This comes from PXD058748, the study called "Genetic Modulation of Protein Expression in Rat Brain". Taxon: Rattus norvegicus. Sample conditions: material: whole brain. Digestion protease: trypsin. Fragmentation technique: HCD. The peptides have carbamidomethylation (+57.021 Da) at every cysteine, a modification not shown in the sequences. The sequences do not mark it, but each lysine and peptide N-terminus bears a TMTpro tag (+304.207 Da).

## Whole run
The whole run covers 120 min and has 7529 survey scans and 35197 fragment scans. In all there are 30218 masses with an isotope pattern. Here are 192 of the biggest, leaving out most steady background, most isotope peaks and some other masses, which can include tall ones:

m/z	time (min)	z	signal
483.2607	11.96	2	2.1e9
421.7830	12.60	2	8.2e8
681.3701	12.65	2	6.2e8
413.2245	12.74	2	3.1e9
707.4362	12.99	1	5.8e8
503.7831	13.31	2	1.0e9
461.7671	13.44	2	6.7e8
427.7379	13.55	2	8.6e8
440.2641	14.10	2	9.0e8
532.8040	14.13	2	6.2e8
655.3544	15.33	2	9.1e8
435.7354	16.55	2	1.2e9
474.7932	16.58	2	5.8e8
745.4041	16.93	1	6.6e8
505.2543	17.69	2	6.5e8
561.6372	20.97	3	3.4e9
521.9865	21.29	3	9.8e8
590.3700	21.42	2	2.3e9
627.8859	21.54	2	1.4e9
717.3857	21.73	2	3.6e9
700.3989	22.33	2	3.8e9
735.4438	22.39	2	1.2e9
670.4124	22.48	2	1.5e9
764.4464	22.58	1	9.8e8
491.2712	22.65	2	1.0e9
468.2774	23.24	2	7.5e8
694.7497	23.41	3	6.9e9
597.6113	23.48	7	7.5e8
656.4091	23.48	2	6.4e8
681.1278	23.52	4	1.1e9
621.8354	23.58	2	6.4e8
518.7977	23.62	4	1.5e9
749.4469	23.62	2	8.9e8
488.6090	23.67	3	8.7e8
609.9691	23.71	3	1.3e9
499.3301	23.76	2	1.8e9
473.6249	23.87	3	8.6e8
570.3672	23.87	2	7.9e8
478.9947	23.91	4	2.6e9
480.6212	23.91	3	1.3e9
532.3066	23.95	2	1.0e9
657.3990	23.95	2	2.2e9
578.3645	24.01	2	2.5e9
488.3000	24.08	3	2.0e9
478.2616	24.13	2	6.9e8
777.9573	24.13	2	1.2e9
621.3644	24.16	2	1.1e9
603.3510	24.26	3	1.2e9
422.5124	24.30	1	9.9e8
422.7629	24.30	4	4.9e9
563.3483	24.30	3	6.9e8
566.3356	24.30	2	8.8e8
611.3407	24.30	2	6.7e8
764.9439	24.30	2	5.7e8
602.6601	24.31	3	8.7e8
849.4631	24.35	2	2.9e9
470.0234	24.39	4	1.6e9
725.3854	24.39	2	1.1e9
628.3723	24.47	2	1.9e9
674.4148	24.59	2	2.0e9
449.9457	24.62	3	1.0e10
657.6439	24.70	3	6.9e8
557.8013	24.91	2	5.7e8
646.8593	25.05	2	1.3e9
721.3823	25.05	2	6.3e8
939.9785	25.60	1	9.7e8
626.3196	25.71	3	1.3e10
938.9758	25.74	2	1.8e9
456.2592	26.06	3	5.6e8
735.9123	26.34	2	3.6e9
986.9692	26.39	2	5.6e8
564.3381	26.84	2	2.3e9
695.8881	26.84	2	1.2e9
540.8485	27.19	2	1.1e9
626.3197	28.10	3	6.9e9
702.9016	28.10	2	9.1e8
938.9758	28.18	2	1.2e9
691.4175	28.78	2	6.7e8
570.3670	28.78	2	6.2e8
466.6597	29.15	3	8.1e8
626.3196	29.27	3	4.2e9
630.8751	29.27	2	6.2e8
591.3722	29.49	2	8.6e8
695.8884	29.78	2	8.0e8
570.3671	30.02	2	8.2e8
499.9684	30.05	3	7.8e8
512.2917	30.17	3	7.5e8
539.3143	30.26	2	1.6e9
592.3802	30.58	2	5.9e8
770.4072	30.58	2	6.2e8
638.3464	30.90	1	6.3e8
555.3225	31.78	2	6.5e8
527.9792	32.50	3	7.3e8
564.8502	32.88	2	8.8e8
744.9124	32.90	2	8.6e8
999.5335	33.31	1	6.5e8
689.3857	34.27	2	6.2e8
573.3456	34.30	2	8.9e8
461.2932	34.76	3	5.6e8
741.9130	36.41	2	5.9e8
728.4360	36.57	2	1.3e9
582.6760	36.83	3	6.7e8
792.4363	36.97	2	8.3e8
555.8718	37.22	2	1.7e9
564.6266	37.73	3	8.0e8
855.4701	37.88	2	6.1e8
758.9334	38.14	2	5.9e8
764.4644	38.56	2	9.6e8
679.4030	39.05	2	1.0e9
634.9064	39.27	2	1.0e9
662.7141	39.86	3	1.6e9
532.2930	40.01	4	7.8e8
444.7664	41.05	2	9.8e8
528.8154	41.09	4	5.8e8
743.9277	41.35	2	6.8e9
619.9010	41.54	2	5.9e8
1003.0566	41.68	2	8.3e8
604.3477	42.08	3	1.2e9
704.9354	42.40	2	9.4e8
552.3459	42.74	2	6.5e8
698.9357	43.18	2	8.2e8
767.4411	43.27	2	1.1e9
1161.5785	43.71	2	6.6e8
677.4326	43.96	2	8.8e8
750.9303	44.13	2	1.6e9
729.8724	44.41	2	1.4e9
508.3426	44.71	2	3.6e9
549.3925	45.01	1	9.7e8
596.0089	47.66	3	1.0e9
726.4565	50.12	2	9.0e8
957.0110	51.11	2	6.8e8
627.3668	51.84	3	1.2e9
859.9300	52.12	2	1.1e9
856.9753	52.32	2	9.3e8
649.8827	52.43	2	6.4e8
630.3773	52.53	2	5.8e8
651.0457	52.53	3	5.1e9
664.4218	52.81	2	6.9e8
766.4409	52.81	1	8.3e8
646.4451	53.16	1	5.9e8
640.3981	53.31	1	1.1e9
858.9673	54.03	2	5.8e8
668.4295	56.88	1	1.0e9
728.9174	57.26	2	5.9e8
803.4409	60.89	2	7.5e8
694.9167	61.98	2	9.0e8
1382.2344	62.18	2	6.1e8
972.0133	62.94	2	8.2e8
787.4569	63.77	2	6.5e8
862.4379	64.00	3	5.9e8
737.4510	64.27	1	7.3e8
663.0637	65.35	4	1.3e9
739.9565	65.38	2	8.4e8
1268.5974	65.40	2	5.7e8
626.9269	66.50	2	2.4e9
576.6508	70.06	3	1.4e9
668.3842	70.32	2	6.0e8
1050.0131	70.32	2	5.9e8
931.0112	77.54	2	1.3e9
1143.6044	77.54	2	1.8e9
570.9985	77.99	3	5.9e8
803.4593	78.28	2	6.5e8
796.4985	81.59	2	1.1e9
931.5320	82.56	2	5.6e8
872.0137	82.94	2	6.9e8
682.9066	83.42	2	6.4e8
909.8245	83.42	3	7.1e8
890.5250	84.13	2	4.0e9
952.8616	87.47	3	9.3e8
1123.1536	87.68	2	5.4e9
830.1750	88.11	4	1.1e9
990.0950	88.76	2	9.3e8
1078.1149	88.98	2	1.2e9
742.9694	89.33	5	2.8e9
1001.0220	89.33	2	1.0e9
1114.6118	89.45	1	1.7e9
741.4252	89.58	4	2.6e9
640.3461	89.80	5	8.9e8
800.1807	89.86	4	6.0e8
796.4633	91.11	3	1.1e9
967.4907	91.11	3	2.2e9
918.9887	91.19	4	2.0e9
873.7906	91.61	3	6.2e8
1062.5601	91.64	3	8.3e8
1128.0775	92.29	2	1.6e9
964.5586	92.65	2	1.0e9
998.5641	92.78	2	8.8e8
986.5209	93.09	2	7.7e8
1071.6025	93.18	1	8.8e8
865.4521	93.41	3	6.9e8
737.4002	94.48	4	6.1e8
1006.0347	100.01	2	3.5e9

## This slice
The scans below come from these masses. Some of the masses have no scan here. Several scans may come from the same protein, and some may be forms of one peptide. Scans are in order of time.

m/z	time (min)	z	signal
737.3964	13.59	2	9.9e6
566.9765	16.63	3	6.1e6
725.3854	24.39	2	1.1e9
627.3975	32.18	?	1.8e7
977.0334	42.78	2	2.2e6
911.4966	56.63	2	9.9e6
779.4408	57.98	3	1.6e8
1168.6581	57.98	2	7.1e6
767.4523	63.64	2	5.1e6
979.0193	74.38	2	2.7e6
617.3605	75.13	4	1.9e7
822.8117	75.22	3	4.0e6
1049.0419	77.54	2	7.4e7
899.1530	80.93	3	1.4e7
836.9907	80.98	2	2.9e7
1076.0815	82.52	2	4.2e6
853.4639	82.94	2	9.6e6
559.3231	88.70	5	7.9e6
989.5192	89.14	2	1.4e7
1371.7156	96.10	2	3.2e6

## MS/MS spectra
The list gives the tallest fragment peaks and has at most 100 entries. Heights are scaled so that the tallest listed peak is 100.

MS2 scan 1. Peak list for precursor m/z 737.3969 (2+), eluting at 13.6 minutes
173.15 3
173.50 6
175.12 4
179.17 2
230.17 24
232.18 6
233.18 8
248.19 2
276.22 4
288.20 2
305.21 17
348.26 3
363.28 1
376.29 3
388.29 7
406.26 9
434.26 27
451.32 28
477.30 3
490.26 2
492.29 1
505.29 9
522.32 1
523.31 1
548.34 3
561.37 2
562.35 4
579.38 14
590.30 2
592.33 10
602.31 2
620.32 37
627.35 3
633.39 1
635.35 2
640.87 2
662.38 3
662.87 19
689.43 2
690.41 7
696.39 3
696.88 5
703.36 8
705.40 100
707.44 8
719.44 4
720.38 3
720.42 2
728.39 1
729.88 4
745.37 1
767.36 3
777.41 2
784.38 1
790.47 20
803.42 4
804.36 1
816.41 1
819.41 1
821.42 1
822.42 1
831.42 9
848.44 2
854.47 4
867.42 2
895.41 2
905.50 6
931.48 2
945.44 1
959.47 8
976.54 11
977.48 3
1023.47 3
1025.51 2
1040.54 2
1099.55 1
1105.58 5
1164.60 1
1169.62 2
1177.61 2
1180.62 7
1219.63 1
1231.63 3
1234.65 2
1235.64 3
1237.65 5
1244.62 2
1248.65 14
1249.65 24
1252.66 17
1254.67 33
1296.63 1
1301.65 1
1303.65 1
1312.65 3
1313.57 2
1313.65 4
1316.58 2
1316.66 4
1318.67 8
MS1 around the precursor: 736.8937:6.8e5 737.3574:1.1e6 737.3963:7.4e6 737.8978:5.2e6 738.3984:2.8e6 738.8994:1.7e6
Proposed peptide: EADM(+15.99)QQK - 0.99
Source protein: Cytoplasmic dynein 1 intermediate chain 1 (Dync1i1, Q63100)
Assigned peaks: 305.21 cleaved tag | 406.26 a1 | 434.26 b1 | 451.32 y1 | 477.30 a2 | 505.29 b2 | 561.37 y2-H2O | 562.35 y2-NH3 | 579.38 y2 | 592.33 a3 | 602.31 b3-H2O | 620.32 b3 | 689.43 y3-H2O | 690.41 y3-NH3 | 703.36 b4-CH4SO | 705.40 prec-CH4SO 2+ | 707.44 y3 | 728.39 prec-H2O 2+ | 767.36 b4 | 790.47 y4-CH4SO | 831.42 b5-CH4SO | 854.47 y4 | 867.42 a5 | 895.41 b5 | 905.50 y5-CH4SO | 959.47 b6-CH4SO | 976.54 y6-CH4SO | 1023.47 b6 | 1040.54 y6

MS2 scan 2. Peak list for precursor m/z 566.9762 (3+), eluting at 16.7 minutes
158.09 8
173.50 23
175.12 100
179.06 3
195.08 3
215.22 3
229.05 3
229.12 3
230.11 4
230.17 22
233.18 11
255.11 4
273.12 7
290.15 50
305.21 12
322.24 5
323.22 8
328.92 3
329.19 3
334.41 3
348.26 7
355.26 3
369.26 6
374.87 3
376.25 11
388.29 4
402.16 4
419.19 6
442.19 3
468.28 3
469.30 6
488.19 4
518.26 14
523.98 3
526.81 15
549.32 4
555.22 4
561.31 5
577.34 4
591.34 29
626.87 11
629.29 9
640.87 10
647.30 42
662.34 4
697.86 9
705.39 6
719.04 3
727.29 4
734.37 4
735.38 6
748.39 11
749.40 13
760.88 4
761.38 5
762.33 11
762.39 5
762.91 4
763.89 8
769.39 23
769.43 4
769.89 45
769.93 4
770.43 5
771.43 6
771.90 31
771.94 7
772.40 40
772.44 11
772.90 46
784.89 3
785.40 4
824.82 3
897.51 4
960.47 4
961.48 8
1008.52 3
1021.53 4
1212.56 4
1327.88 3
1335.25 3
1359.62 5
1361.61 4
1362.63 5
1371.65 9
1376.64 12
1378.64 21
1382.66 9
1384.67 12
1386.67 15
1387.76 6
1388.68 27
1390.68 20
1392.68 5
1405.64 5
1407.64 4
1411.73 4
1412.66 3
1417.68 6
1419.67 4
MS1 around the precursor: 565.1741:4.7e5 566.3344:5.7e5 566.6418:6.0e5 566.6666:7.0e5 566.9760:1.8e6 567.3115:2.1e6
Proposed peptide: AKEDEVEDR - 0.99
Source protein: TP53-binding protein 1 (Tp53bp1, F1M842)
Assigned peaks: 158.09 y1-NH3 | 175.12 y1 | 273.12 y2-NH3 | 290.15 y2 | 305.21 cleaved tag | 348.26 a1 | 376.25 b1 | 402.16 y3-NH3 | 419.19 y3 | 469.30 b3 2+ | 518.26 y4 | 526.81 b4 2+ | 591.34 b5 2+ | 629.29 y5-H2O | 640.87 b6 2+ | 647.30 y5 | 662.34 y8 2+ | 705.39 b7 2+ | 762.33 y6 | 762.91 b8 2+

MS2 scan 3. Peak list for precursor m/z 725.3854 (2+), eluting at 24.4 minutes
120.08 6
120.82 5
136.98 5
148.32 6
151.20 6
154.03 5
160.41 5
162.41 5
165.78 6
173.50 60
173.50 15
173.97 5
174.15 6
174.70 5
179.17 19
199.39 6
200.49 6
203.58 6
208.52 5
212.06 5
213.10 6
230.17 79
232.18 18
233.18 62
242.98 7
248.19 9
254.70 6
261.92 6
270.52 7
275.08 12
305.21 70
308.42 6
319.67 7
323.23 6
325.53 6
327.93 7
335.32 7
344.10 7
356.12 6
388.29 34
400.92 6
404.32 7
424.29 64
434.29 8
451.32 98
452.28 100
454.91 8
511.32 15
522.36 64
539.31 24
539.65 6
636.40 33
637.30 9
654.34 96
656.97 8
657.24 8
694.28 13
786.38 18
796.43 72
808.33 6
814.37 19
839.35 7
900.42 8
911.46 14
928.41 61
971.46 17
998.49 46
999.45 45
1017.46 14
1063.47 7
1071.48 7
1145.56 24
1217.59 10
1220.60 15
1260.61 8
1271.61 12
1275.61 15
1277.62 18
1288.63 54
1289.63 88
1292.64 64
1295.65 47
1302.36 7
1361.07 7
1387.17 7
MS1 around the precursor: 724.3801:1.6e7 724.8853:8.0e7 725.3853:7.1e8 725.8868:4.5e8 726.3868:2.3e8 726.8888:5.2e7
Proposed peptide: FSDCNAK - 0.99
Source protein: CD59 glycoprotein (Cd59, P27274)
Assigned peaks: 120.08 immonium F | 275.08 internal-CN | 305.21 cleaved tag | 424.29 a1 | 434.29 y1-NH3 | 451.32 y1 | 452.28 b1 | 511.32 a2 | 522.36 y2 | 539.31 b2 | 636.40 y3 | 654.34 b3 | 786.38 a4 | 796.43 y4 | 814.37 b4 | 900.42 a5 | 911.46 y5 | 928.41 b5 | 971.46 a6 | 998.49 y6 | 999.45 b6

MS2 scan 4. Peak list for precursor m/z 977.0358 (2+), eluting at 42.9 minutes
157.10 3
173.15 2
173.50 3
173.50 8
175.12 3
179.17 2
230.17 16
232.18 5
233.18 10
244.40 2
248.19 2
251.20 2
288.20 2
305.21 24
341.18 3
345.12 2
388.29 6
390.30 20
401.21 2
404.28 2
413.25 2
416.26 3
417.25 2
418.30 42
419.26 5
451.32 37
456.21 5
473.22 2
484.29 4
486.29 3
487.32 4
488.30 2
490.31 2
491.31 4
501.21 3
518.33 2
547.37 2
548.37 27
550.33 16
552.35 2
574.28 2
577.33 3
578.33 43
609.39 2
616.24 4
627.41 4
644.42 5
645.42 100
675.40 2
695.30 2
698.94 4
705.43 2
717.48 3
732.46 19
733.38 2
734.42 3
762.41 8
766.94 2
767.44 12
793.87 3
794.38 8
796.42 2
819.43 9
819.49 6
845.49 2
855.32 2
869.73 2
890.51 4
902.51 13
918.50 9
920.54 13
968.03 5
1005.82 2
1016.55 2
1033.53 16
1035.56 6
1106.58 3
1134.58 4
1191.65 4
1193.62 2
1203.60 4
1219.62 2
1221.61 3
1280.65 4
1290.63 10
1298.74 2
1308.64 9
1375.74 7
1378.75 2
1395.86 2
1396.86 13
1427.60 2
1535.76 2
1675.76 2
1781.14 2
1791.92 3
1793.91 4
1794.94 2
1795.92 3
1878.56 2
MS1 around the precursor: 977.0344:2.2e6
Proposed peptide: LCPSGVDTSSPPK - 0.99
Source protein: Kinase non-catalytic C-lobe domain-containing protein 1 (Kndc1, D4A8Q2)
Assigned peaks: 157.10 internal-GV | 305.21 cleaved tag | 341.18 internal-PSGV | 345.12 internal-CPS | 390.30 a1 | 418.30 b1 | 451.32 y1 | 456.21 internal-PSGVD | 548.37 y2 | 550.33 a2 | 578.33 b2 | 627.41 y3-H2O | 645.42 y3 | 732.46 y4 | 734.42 a4 | 762.41 b4 | 819.43 b5 | 819.49 y5 | 890.51 a6 | 918.50 b6 | 920.54 y6 | 968.03 prec-H2O 2+ | 1033.53 b7 | 1035.56 y7 | 1106.58 a8 | 1134.58 b8 | 1191.65 y9 | 1193.62 a9 | 1203.60 b9-H2O | 1221.61 b9 | 1280.65 a10 | 1290.63 b10-H2O | 1308.64 b10 | 1375.74 y11 | 1535.76 y12

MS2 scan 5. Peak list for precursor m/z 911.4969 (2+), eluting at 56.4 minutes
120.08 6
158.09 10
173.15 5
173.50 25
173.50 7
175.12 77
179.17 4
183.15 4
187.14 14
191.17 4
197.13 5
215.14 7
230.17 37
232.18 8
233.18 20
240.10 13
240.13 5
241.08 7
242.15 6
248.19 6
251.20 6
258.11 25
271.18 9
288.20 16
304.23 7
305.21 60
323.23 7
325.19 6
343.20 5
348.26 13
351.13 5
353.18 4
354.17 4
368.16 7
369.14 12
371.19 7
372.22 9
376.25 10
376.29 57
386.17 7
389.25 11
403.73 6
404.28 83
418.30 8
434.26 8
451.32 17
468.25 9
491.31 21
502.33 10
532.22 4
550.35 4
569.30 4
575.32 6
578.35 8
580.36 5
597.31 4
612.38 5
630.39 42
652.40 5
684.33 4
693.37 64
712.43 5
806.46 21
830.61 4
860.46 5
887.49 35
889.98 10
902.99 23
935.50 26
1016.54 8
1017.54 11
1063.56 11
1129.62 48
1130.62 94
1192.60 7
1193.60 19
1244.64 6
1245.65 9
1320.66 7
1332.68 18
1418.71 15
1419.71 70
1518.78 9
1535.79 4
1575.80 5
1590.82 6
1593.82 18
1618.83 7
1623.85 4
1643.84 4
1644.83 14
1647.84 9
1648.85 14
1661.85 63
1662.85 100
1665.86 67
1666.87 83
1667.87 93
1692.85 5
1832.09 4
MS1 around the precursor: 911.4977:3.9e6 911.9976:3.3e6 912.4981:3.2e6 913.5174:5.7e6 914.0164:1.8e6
Proposed peptide: VSSDLEQEQLTIR - 0.99
Source protein: Reticulon-3 (Rtn3, Q6RJR6)
Assigned peaks: 158.09 y1-NH3 | 175.12 y1 | 271.18 y2-NH3 | 288.20 y2 | 305.21 cleaved tag | 325.19 internal-QLT-H2O | 343.20 internal-QLT | 353.18 internal-LEQ-H2O | 368.16 internal-QEQ-H2O | 371.19 internal-LEQ | 372.22 y3-NH3 | 376.29 a1 | 386.17 internal-QEQ | 389.25 y3 | 404.28 b1 | 491.31 b2 | 502.33 y4 | 550.35 a3 | 578.35 b3 | 612.38 y5-H2O | 630.39 y5 | 693.37 b4 | 806.46 b5 | 887.49 y7 | 935.50 b6 | 1016.54 y8 | 1063.56 b7 | 1129.62 y9 | 1192.60 b8 | 1244.64 y10 | 1320.66 b9 | 1418.71 y12

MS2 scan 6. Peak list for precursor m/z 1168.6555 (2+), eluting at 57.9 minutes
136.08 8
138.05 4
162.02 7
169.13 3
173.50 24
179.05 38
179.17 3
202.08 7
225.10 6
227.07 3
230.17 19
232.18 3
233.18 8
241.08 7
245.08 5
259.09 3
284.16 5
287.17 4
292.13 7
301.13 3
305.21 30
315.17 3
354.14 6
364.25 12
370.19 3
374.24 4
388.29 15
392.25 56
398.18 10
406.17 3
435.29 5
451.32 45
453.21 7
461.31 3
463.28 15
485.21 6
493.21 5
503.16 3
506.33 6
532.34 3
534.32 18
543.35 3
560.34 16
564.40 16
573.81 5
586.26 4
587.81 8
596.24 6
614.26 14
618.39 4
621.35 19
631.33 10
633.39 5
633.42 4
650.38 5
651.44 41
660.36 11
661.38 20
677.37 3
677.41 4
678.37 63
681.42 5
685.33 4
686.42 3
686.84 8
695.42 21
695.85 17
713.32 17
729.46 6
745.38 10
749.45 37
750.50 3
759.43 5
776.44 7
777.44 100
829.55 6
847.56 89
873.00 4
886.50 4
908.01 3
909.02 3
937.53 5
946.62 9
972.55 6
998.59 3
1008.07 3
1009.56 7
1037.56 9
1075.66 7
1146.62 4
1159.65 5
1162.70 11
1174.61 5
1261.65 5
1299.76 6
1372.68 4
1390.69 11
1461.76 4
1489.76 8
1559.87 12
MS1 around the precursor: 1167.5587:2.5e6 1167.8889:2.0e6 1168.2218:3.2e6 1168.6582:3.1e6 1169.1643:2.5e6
Proposed peptide: SAASGVPYHSEVPVSLK - 0.99
Source protein: Spectrin beta chain (Sptbn1, A6JQC5)
Assigned peaks: 136.08 immonium Y | 225.10 internal-HS | 284.16 internal-PVS | 301.13 internal-YH | 305.21 cleaved tag | 315.17 internal-ASGV | 354.14 internal-HSE | 364.25 a1 | 392.25 b1 | 398.18 internal-PYH | 435.29 a2 | 451.32 y1 | 453.21 internal-HSEV | 463.28 b2 | 485.21 internal-PYHS | 506.33 a3 | 534.32 b3 | 564.40 y2 | 587.81 b9 2+ | 614.26 internal-PYHSE | 621.35 b4 | 631.33 b10 2+ | 633.42 y3-H2O | 650.38 y9 2+ | 651.44 y3 | 660.36 b5-H2O | 678.37 b5 | 686.84 b11-H2O 2+ | 695.85 b11 2+ | 713.32 internal-PYHSEV | 745.38 b12 2+ | 749.45 a6 | 750.50 y4 | 759.43 b6-H2O | 777.44 b6 | 829.55 y5-H2O | 847.56 y5 | 946.62 y6 | 1009.56 a8 | 1037.56 b8 | 1075.66 y7 | 1146.62 a9 | 1159.65 prec-H2O 2+ | 1162.70 y8 | 1174.61 b9 | 1261.65 b10 | 1299.76 y9 | 1372.68 b11-H2O | 1390.69 b11 | 1461.76 a12 | 1489.76 b12 | 1559.87 y11
Further peaks fit a co-eluting peptide: SPATPQAKPEGAAGAAAEEEEDEYSGGLC (3+, m/z 1167.56): 179.05 y1 | 292.13 y2 | 406.17 y4 | 493.21 y5 | 560.34 b3 | 661.38 b4 | 886.50 b6

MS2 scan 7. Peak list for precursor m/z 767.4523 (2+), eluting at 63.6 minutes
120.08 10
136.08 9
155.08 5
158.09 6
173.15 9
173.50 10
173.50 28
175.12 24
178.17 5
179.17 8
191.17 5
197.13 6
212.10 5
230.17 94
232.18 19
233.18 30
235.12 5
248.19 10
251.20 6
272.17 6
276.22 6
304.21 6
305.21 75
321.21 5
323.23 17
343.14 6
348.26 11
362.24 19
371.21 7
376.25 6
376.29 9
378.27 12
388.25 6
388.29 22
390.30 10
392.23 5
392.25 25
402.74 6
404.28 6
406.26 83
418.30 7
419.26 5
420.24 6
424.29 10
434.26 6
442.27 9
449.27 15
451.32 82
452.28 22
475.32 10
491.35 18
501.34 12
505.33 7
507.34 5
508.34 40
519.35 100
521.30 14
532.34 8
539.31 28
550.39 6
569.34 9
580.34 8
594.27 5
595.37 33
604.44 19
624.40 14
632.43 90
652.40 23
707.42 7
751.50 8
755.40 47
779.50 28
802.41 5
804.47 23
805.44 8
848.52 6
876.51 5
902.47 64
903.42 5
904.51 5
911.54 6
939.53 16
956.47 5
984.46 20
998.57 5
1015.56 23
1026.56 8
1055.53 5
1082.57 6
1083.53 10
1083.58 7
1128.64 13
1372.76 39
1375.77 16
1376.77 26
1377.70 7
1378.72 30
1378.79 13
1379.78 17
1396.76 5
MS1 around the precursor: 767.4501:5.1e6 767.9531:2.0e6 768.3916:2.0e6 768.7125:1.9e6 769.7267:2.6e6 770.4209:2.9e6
Proposed peptide: TLIFCSGK - 0.99
Source protein: 2-oxoadipate dehydrogenase complex component E1 (Dhtkd1, Q4KLP0)
Assigned peaks: 120.08 immonium F | 305.21 cleaved tag | 378.27 a1 | 406.26 b1 | 451.32 y1 | 491.35 a2 | 501.34 b2-H2O | 508.34 y2 | 519.35 b2 | 595.37 y3 | 604.44 a3 | 632.43 b3 | 751.50 a4 | 755.40 y4 | 779.50 b4 | 902.47 y5 | 911.54 a5 | 939.53 b5 | 998.57 a6 | 1015.56 y6 | 1026.56 b6 | 1083.58 b7 | 1128.64 y7

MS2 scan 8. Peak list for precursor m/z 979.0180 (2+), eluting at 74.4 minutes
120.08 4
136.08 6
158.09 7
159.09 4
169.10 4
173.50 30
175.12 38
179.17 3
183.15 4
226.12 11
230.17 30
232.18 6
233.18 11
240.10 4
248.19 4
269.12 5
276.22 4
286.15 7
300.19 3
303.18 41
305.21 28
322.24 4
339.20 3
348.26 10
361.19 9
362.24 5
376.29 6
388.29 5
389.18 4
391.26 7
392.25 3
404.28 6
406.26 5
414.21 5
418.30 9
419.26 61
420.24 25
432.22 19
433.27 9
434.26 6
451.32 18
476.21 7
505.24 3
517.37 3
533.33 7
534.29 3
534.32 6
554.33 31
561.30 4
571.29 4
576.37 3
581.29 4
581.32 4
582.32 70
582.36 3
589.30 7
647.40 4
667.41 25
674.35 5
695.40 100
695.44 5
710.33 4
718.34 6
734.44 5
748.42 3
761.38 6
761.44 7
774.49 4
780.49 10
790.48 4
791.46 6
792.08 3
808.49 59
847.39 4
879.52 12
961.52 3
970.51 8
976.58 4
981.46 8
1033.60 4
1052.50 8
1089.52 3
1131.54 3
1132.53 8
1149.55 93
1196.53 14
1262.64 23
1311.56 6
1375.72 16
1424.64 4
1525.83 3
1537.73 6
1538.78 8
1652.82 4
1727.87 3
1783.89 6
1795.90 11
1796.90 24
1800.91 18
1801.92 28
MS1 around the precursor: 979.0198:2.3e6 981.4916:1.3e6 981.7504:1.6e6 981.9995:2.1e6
Proposed peptide: NYLLPAGYSLEEQR - 0.99
Source protein: TP53-binding protein 1 (Tp53bp1, F1M842)
Assigned peaks: 136.08 immonium Y | 158.09 y1-NH3 | 169.10 internal-PA | 175.12 y1 | 226.12 internal-PAG | 286.15 y2-NH3 | 303.18 y2 | 305.21 cleaved tag | 339.20 internal-LPAG | 389.18 internal-PAGY | 391.26 a1 | 414.21 y3-H2O | 419.26 b1 | 432.22 y3 | 476.21 internal-PAGYS | 554.33 a2 | 582.32 b2 | 589.30 internal-PAGYSL | 667.41 a3 | 674.35 y5 | 695.40 b3 | 761.38 y6 | 780.49 a4 | 790.48 b4-H2O | 791.46 b4-NH3 | 808.49 b4 | 970.51 prec-NH3 2+ | 976.58 b6 | 981.46 y8 | 1033.60 b7 | 1052.50 y9 | 1131.54 y10-H2O | 1132.53 y10-NH3 | 1149.55 y10 | 1262.64 y11 | 1375.72 y12 | 1525.83 b11 | 1538.78 y13

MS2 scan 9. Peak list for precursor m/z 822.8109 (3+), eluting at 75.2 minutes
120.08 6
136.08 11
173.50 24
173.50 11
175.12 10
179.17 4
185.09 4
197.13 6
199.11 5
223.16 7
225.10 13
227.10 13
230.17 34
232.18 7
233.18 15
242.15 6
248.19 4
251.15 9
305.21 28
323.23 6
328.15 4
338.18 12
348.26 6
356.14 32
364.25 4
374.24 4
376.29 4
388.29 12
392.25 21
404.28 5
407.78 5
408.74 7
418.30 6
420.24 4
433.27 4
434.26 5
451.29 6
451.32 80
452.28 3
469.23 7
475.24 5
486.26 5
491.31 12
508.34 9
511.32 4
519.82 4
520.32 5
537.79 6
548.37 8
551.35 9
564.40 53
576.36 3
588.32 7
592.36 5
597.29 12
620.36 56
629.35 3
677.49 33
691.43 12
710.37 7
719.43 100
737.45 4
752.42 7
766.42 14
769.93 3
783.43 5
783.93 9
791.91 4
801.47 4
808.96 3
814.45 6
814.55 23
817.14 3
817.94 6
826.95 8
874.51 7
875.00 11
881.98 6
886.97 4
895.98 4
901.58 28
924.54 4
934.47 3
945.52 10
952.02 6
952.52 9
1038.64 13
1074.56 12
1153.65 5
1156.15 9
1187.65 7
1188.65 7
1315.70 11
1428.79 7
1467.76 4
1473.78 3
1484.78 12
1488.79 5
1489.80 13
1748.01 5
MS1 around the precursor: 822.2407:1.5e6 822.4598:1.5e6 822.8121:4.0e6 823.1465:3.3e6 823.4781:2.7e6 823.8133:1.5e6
Proposed peptide: SVEVPEELQLHSHLLK - 0.99
Source protein: 2-oxoadipate dehydrogenase complex component E1 (Dhtkd1, Q4KLP0)
Assigned peaks: 197.13 internal-VP | 199.11 internal-PE-CO | 223.16 internal-LH-CO | 225.10 internal-HS | 227.10 internal-PE | 242.15 internal-LQ | 251.15 internal-LH | 305.21 cleaved tag | 338.18 internal-LHS | 356.14 internal-PEE | 364.25 a1 | 392.25 b1 | 407.78 y4 2+ | 451.29 y5 2+ | 451.32 y1 | 469.23 internal-PEEL | 475.24 internal-LHSH | 491.31 b2 | 519.82 y6 2+ | 520.32 y6 2+ isotope | 564.40 y2 | 576.36 y7 2+ | 592.36 a3 | 597.29 internal-PEELQ | 620.36 b3 | 677.49 y3 | 691.43 a4 | 710.37 internal-PEELQL | 719.43 b4 | 783.43 b11 2+ | 783.93 b11 2+ isotope | 814.55 y4 | 817.14 prec-NH3 3+ | 817.94 b12-H2O 2+ | 826.95 b12 2+ | 874.51 y12 2+ | 875.00 y12 2+ isotope | 901.58 y5 | 945.52 b6 | 952.02 b14 2+ | 952.52 b14 2+ isotope | 1038.64 y6 | 1074.56 b7 | 1187.65 b8 | 1188.65 b8 isotope | 1315.70 b9 | 1428.79 b10 | 1748.01 y12

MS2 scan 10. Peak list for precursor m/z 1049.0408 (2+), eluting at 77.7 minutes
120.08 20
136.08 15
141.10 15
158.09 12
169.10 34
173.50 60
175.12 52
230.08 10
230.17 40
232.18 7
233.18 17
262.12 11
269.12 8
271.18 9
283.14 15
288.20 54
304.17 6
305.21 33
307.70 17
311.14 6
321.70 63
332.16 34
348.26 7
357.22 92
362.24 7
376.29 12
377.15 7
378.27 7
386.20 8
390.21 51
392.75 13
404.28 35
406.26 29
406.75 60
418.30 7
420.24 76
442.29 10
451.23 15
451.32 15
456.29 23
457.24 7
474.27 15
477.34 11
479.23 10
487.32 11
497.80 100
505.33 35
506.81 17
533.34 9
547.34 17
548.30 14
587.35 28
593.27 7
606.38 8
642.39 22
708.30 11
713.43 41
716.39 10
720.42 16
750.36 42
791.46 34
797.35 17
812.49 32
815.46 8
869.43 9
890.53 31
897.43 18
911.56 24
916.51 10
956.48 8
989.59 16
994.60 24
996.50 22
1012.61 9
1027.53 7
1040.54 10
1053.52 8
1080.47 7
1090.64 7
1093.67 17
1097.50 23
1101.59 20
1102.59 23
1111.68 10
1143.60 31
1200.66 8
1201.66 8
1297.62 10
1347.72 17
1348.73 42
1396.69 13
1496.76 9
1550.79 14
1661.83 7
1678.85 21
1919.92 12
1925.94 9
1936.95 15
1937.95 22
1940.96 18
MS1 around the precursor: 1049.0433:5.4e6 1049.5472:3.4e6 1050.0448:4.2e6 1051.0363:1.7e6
Proposed peptide: DQSDFVGQTVELGELR - 0.99
Source protein: Cyclin-G-associated kinase (Gak, P97874)
Assigned peaks: 120.08 immonium F | 158.09 y1-NH3 | 175.12 y1 | 271.18 y2-NH3 | 288.20 y2 | 304.17 internal-FVG | 305.21 cleaved tag | 386.20 internal-VGQT | 420.24 b1 | 457.24 y4-NH3 | 474.27 y4 | 548.30 b2 | 587.35 y5 | 716.39 y6 | 750.36 b4 | 815.46 y7 | 869.43 a5 | 897.43 b5 | 916.51 y8 | 996.50 b6 | 1027.53 y9-NH3 | 1040.54 prec-NH3 2+ | 1053.52 b7 | 1101.59 y10 | 1102.59 y10 isotope | 1200.66 y11 | 1201.66 y11 isotope | 1347.72 y12

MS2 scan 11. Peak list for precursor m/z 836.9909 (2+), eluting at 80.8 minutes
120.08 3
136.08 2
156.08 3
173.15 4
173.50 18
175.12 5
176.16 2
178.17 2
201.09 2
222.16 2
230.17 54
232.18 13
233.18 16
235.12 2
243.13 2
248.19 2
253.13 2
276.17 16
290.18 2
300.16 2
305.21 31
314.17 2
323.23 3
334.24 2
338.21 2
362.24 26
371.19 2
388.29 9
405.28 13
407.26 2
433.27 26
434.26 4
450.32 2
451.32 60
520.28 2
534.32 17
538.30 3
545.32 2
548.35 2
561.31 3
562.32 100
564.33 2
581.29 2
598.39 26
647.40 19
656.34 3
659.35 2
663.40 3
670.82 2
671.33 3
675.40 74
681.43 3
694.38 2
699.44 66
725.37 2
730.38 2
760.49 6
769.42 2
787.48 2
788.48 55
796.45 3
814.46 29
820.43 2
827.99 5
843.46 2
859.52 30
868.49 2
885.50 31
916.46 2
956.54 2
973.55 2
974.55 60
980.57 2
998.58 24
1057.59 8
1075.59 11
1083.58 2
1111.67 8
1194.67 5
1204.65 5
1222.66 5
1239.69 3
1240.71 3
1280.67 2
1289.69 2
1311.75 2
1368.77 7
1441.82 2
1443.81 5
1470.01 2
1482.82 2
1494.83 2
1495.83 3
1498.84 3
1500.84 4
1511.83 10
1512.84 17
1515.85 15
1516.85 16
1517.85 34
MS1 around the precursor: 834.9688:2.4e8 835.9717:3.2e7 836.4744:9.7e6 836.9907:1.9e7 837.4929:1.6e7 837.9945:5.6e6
Proposed peptide: GAEILADTFK - 0.99
Source protein: N(G),N(G)-dimethylarginine dimethylaminohydrolase 1 (Ddah1, O08557)
Assigned peaks: 120.08 immonium F | 201.09 internal-AE | 243.13 internal-EI | 300.16 internal-LAD | 305.21 cleaved tag | 314.17 internal-AEI | 334.24 a1 | 362.24 b1 | 405.28 a2 | 433.27 b2 | 451.32 y1 | 534.32 a3 | 562.32 b3 | 598.39 y2 | 647.40 a4 | 675.40 b4 | 681.43 y3-H2O | 699.44 y3 | 760.49 a5 | 788.48 b5 | 796.45 y4-H2O | 814.46 y4 | 827.99 prec-H2O 2+ | 859.52 b6 | 885.50 y5 | 956.54 b7-H2O | 974.55 b7 | 980.57 y6-H2O | 998.58 y6 | 1057.59 b8-H2O | 1075.59 b8 | 1111.67 y7 | 1194.67 a9 | 1204.65 b9-H2O | 1222.66 b9 | 1240.71 y8 | 1311.75 y9

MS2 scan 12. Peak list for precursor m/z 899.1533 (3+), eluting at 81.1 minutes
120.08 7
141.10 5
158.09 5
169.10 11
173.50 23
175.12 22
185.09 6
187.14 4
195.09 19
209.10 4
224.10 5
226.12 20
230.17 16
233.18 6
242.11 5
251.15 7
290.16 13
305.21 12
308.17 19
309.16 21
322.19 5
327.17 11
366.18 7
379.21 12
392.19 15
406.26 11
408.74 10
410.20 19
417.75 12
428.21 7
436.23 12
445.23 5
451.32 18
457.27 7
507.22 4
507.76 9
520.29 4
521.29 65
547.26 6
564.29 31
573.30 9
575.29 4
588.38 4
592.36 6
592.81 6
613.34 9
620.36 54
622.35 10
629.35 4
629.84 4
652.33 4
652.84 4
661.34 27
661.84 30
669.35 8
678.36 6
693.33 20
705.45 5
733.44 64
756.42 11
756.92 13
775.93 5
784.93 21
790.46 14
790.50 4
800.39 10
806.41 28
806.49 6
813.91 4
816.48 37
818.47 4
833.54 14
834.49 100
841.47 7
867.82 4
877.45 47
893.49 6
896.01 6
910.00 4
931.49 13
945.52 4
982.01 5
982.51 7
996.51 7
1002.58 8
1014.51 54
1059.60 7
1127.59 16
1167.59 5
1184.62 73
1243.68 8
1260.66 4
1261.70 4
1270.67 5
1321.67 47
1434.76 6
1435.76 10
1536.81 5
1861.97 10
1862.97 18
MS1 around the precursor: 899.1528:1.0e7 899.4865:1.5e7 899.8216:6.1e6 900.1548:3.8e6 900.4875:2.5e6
Proposed peptide: TDVLTPAGTTIHGLHALEQGGFR - 0.99
Source protein: Pyrroline-5-carboxylate reductase 3 (Pycr3, A0A8I5Y6S6)
Assigned peaks: 120.08 immonium F | 141.10 internal-PA-CO | 158.09 y1-NH3 | 169.10 internal-PA | 175.12 y1 | 195.09 internal-HG | 209.10 internal-HA | 226.12 internal-PAG | 251.15 internal-IH | 305.21 cleaved tag | 308.17 internal-IHG | 322.19 y2 | 327.17 internal-TPAG | 379.21 y3 | 406.26 b1 | 428.21 internal-LEQG | 436.23 y4 | 445.23 internal-HGLH | 507.76 y9 2+ | 521.29 b2 | 547.26 y5-NH3 | 564.29 y5 | 592.36 a3 | 592.81 y11 2+ | 620.36 b3 | 652.33 y12-H2O 2+ | 652.84 y12-H2O 2+ isotope | 661.34 y12 2+ | 661.84 y12 2+ isotope | 693.33 y6 | 705.45 a4 | 733.44 b4 | 756.42 b12 2+ | 756.92 b12 2+ isotope | 775.93 b13-H2O 2+ | 784.93 b13 2+ | 806.41 y7 | 806.49 a5 | 816.48 b5-H2O | 834.49 b5 | 841.47 b14 2+ | 877.45 y8 | 893.49 prec-NH3 3+ | 910.00 b15 2+ | 931.49 y18 2+ | 945.52 b16 2+ | 982.01 y19 2+ | 982.51 y19 2+ isotope | 1002.58 b7 | 1014.51 y9 | 1059.60 b8 | 1127.59 y10 | 1167.59 y11-NH3 | 1184.62 y11 | 1243.68 b10-H2O | 1261.70 b10 | 1321.67 y12 | 1434.76 y13 | 1435.76 y13 isotope | 1861.97 y18 | 1862.97 y18 isotope

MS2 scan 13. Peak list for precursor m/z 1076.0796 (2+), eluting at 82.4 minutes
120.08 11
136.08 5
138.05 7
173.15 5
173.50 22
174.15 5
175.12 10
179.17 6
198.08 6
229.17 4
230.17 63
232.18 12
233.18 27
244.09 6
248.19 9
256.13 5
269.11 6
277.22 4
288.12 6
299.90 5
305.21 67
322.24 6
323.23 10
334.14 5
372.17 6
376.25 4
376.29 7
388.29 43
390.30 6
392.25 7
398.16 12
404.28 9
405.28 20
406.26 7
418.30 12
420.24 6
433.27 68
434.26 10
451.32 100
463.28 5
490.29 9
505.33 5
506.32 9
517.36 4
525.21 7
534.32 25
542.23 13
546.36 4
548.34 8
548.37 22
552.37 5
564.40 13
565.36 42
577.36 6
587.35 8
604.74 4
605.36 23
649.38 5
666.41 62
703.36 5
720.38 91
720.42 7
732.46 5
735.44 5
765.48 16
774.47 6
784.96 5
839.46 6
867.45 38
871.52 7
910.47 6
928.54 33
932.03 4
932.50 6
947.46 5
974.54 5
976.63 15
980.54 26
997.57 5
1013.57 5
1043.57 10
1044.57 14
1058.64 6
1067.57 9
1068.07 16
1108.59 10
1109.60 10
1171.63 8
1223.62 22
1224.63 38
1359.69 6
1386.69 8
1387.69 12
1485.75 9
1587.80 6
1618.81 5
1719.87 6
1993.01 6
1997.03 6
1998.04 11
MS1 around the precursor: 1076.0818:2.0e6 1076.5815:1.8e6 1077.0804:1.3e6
Proposed peptide: QTADFLQDYVTNK - 0.99
Source protein: A kinase (PRKA) anchor protein 8-like (Akap8l, A0A9K3Y6N0)
Assigned peaks: 120.08 immonium F | 136.08 immonium Y | 244.09 internal-QD | 288.12 internal-TAD | 305.21 cleaved tag | 334.14 internal-ADF | 405.28 a1 | 433.27 b1 | 451.32 y1 | 506.32 a2 | 534.32 b2 | 548.34 y2-NH3 | 565.36 y2 | 577.36 a3 | 587.35 b3-H2O | 605.36 b3 | 649.38 y3-NH3 | 666.41 y3 | 703.36 b4-NH3 | 720.38 b4 | 765.48 y4 | 839.46 a5 | 867.45 b5 | 928.54 y5 | 980.54 b6 | 1043.57 y6 | 1067.57 prec-NH3 2+ | 1068.07 prec-NH3 2+ isotope | 1108.59 b7 | 1109.60 b7 isotope | 1171.63 y7 | 1223.62 b8 | 1386.69 b9 | 1387.69 b9 isotope | 1485.75 b10

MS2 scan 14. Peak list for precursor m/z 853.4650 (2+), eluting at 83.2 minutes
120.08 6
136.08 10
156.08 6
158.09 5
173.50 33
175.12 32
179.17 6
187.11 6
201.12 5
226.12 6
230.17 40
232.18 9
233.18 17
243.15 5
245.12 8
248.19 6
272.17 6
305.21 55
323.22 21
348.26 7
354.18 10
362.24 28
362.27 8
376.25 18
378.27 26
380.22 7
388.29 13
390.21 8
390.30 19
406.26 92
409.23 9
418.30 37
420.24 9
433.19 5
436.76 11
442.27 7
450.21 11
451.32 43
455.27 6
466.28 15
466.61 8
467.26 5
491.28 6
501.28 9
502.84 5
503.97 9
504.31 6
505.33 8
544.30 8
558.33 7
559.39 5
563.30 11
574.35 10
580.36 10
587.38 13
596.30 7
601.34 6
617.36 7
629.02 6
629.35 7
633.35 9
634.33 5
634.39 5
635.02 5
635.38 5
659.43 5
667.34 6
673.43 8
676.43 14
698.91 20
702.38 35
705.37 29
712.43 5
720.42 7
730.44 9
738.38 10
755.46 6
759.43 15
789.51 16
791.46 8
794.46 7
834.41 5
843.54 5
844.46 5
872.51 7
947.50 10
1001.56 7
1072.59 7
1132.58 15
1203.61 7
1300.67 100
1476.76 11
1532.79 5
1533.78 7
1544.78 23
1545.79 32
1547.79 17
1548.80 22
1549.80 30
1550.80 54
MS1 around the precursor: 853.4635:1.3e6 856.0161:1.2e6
Proposed peptide: TPAGQLEAALGMSR - 0.99
Source protein: Exopolyphosphatase PRUNE1 (Prune1, Q6AYG3)
Assigned peaks: 158.09 y1-NH3 | 175.12 y1 | 226.12 internal-PAG | 245.12 y2-NH3 | 305.21 cleaved tag | 354.18 internal-PAGQ | 378.27 a1 | 406.26 b1 | 433.19 y4-NH3 | 450.21 y4 | 467.26 internal-PAGQL | 563.30 y5 | 574.35 b3 | 596.30 internal-PAGQLE | 634.33 y6 | 705.37 y7 | 759.43 b5 | 834.41 y8 | 844.46 prec-H2O 2+ | 872.51 b6 | 947.50 y9 | 1001.56 b7 | 1072.59 b8 | 1132.58 y11 | 1203.61 y12 | 1300.67 y13

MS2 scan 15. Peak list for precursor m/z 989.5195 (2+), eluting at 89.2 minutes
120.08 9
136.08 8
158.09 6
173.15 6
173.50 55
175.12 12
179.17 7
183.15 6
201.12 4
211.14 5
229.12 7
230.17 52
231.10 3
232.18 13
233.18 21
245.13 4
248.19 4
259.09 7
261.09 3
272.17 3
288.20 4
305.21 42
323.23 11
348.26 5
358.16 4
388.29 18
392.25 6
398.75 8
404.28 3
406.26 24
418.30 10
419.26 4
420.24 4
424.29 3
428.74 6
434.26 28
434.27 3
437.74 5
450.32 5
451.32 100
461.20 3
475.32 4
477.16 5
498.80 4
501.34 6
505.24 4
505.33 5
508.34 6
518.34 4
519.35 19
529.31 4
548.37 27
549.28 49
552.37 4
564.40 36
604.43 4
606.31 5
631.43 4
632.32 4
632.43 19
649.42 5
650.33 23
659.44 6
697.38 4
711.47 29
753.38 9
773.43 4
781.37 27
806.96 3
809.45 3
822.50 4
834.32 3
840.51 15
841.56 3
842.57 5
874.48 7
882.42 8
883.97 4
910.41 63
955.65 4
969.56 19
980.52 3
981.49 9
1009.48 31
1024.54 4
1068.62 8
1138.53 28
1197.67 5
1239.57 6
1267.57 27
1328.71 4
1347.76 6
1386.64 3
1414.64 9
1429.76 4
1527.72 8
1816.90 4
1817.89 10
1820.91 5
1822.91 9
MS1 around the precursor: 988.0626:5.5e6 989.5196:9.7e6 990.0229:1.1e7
Proposed peptide: EDTMEVEEFLK - 0.99
Source protein: Tyrosine-protein kinase (Q2PYT3)
Assigned peaks: 120.08 immonium F | 201.12 internal-EV-CO | 229.12 internal-EV | 231.10 internal-EE-CO | 259.09 internal-EE | 261.09 internal-ME | 305.21 cleaved tag | 358.16 internal-EVE | 406.26 a1 | 434.26 b1 | 451.32 y1 | 461.20 internal-TMEV | 477.16 internal-DTME | 549.28 b2 | 564.40 y2 | 632.32 b3-H2O | 650.33 b3 | 711.47 y3 | 753.38 a4 | 781.37 b4 | 822.50 y4-H2O | 840.51 y4 | 882.42 a5 | 910.41 b5 | 969.56 y5 | 980.52 prec-H2O 2+ | 981.49 a6 | 1009.48 b6 | 1068.62 y6 | 1138.53 b7 | 1197.67 y7 | 1239.57 a8 | 1267.57 b8 | 1328.71 y8 | 1386.64 a9 | 1414.64 b9 | 1429.76 y9 | 1527.72 b10
Further peaks fit a co-eluting peptide: TIIPLISQCTPK (2+, m/z 990.09): 519.35 b2 | 548.37 y2 | 632.43 b3 | 649.42 y3 | 809.45 y4 | 842.57 b5 | 955.65 b6 | 1024.54 y6 | 1347.76 y9

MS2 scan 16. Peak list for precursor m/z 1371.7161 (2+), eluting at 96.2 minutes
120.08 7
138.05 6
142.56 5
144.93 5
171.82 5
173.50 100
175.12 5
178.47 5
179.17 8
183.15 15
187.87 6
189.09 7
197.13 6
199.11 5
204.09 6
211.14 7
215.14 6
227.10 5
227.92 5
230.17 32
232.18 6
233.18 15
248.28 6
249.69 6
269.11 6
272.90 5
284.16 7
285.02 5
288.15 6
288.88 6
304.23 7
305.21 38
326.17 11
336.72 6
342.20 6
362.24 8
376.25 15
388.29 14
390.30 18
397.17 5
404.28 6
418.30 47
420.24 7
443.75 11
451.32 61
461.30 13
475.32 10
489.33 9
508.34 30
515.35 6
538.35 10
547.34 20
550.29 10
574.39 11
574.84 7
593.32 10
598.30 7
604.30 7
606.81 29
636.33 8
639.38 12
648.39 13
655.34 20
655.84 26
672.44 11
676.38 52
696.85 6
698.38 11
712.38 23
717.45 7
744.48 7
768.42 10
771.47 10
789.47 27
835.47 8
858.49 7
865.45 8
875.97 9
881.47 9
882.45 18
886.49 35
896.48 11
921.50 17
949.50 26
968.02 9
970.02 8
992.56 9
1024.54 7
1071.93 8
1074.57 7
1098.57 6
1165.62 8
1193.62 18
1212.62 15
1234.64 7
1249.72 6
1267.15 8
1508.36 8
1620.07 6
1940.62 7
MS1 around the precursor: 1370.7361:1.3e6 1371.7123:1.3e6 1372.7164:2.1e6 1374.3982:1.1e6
Proposed peptide: LEELCPFPLDSLQQEMGK - 0.99
Source protein: 2-oxoadipate dehydrogenase complex component E1 (Dhtkd1, Q4KLP0)
Assigned peaks: 120.08 immonium F | 305.21 cleaved tag | 326.17 internal-PLD | 390.30 a1 | 418.30 b1 | 451.32 y1 | 508.34 y2 | 547.34 b2 | 639.38 y3 | 648.39 a3 | 676.38 b3 | 768.42 y4 | 789.47 b4 | 896.48 y5 | 921.50 a5 | 949.50 b5 | 1024.54 y6 | 1165.62 a7 | 1193.62 b7

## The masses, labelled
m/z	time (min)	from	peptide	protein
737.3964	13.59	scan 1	EADM(+15.99)QQK	Dync1i1
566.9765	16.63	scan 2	AKEDEVEDR	Tp53bp1
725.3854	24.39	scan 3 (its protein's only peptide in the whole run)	FSDCNAK	Cd59 (rests on one peptide)
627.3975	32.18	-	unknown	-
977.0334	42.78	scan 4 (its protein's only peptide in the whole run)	LCPSGVDTSSPPK	Kndc1 (rests on one peptide)
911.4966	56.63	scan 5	VSSDLEQEQLTIR	Rtn3
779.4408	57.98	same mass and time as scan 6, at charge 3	SAASGVPYHSEVPVSLK	Sptbn1
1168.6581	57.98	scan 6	SAASGVPYHSEVPVSLK	Sptbn1
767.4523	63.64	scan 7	TLIFCSGK	Dhtkd1
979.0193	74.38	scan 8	NYLLPAGYSLEEQR	Tp53bp1
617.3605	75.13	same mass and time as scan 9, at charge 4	SVEVPEELQLHSHLLK	Dhtkd1
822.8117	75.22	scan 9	SVEVPEELQLHSHLLK	Dhtkd1
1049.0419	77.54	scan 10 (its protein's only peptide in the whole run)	DQSDFVGQTVELGELR	Gak (rests on one peptide)
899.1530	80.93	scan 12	TDVLTPAGTTIHGLHALEQGGFR	Pycr3
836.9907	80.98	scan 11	GAEILADTFK	Ddah1
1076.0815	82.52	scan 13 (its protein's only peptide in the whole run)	QTADFLQDYVTNK	Akap8l (rests on one peptide)
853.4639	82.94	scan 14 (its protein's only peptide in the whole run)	TPAGQLEAALGMSR	Prune1 (rests on one peptide)
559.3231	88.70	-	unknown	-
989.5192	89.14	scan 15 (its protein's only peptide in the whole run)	EDTMEVEEFLK	Tyrosine-protein kinase (Q2PYT3) (rests on one peptide)
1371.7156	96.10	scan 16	LEELCPFPLDSLQQEMGK	Dhtkd1

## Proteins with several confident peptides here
- Scans 2 and 8: 2 peptides of TP53-binding protein 1 (Tp53bp1, F1M842). These scans cover residues 587-595 and 1845-1858 of its 1972 residues.
- Scans 7, 9 and 16: 3 peptides of 2-oxoadipate dehydrogenase complex component E1 (Dhtkd1, Q4KLP0). These scans cover residues 538-553, 804-811 and 835-852 of its 920 residues.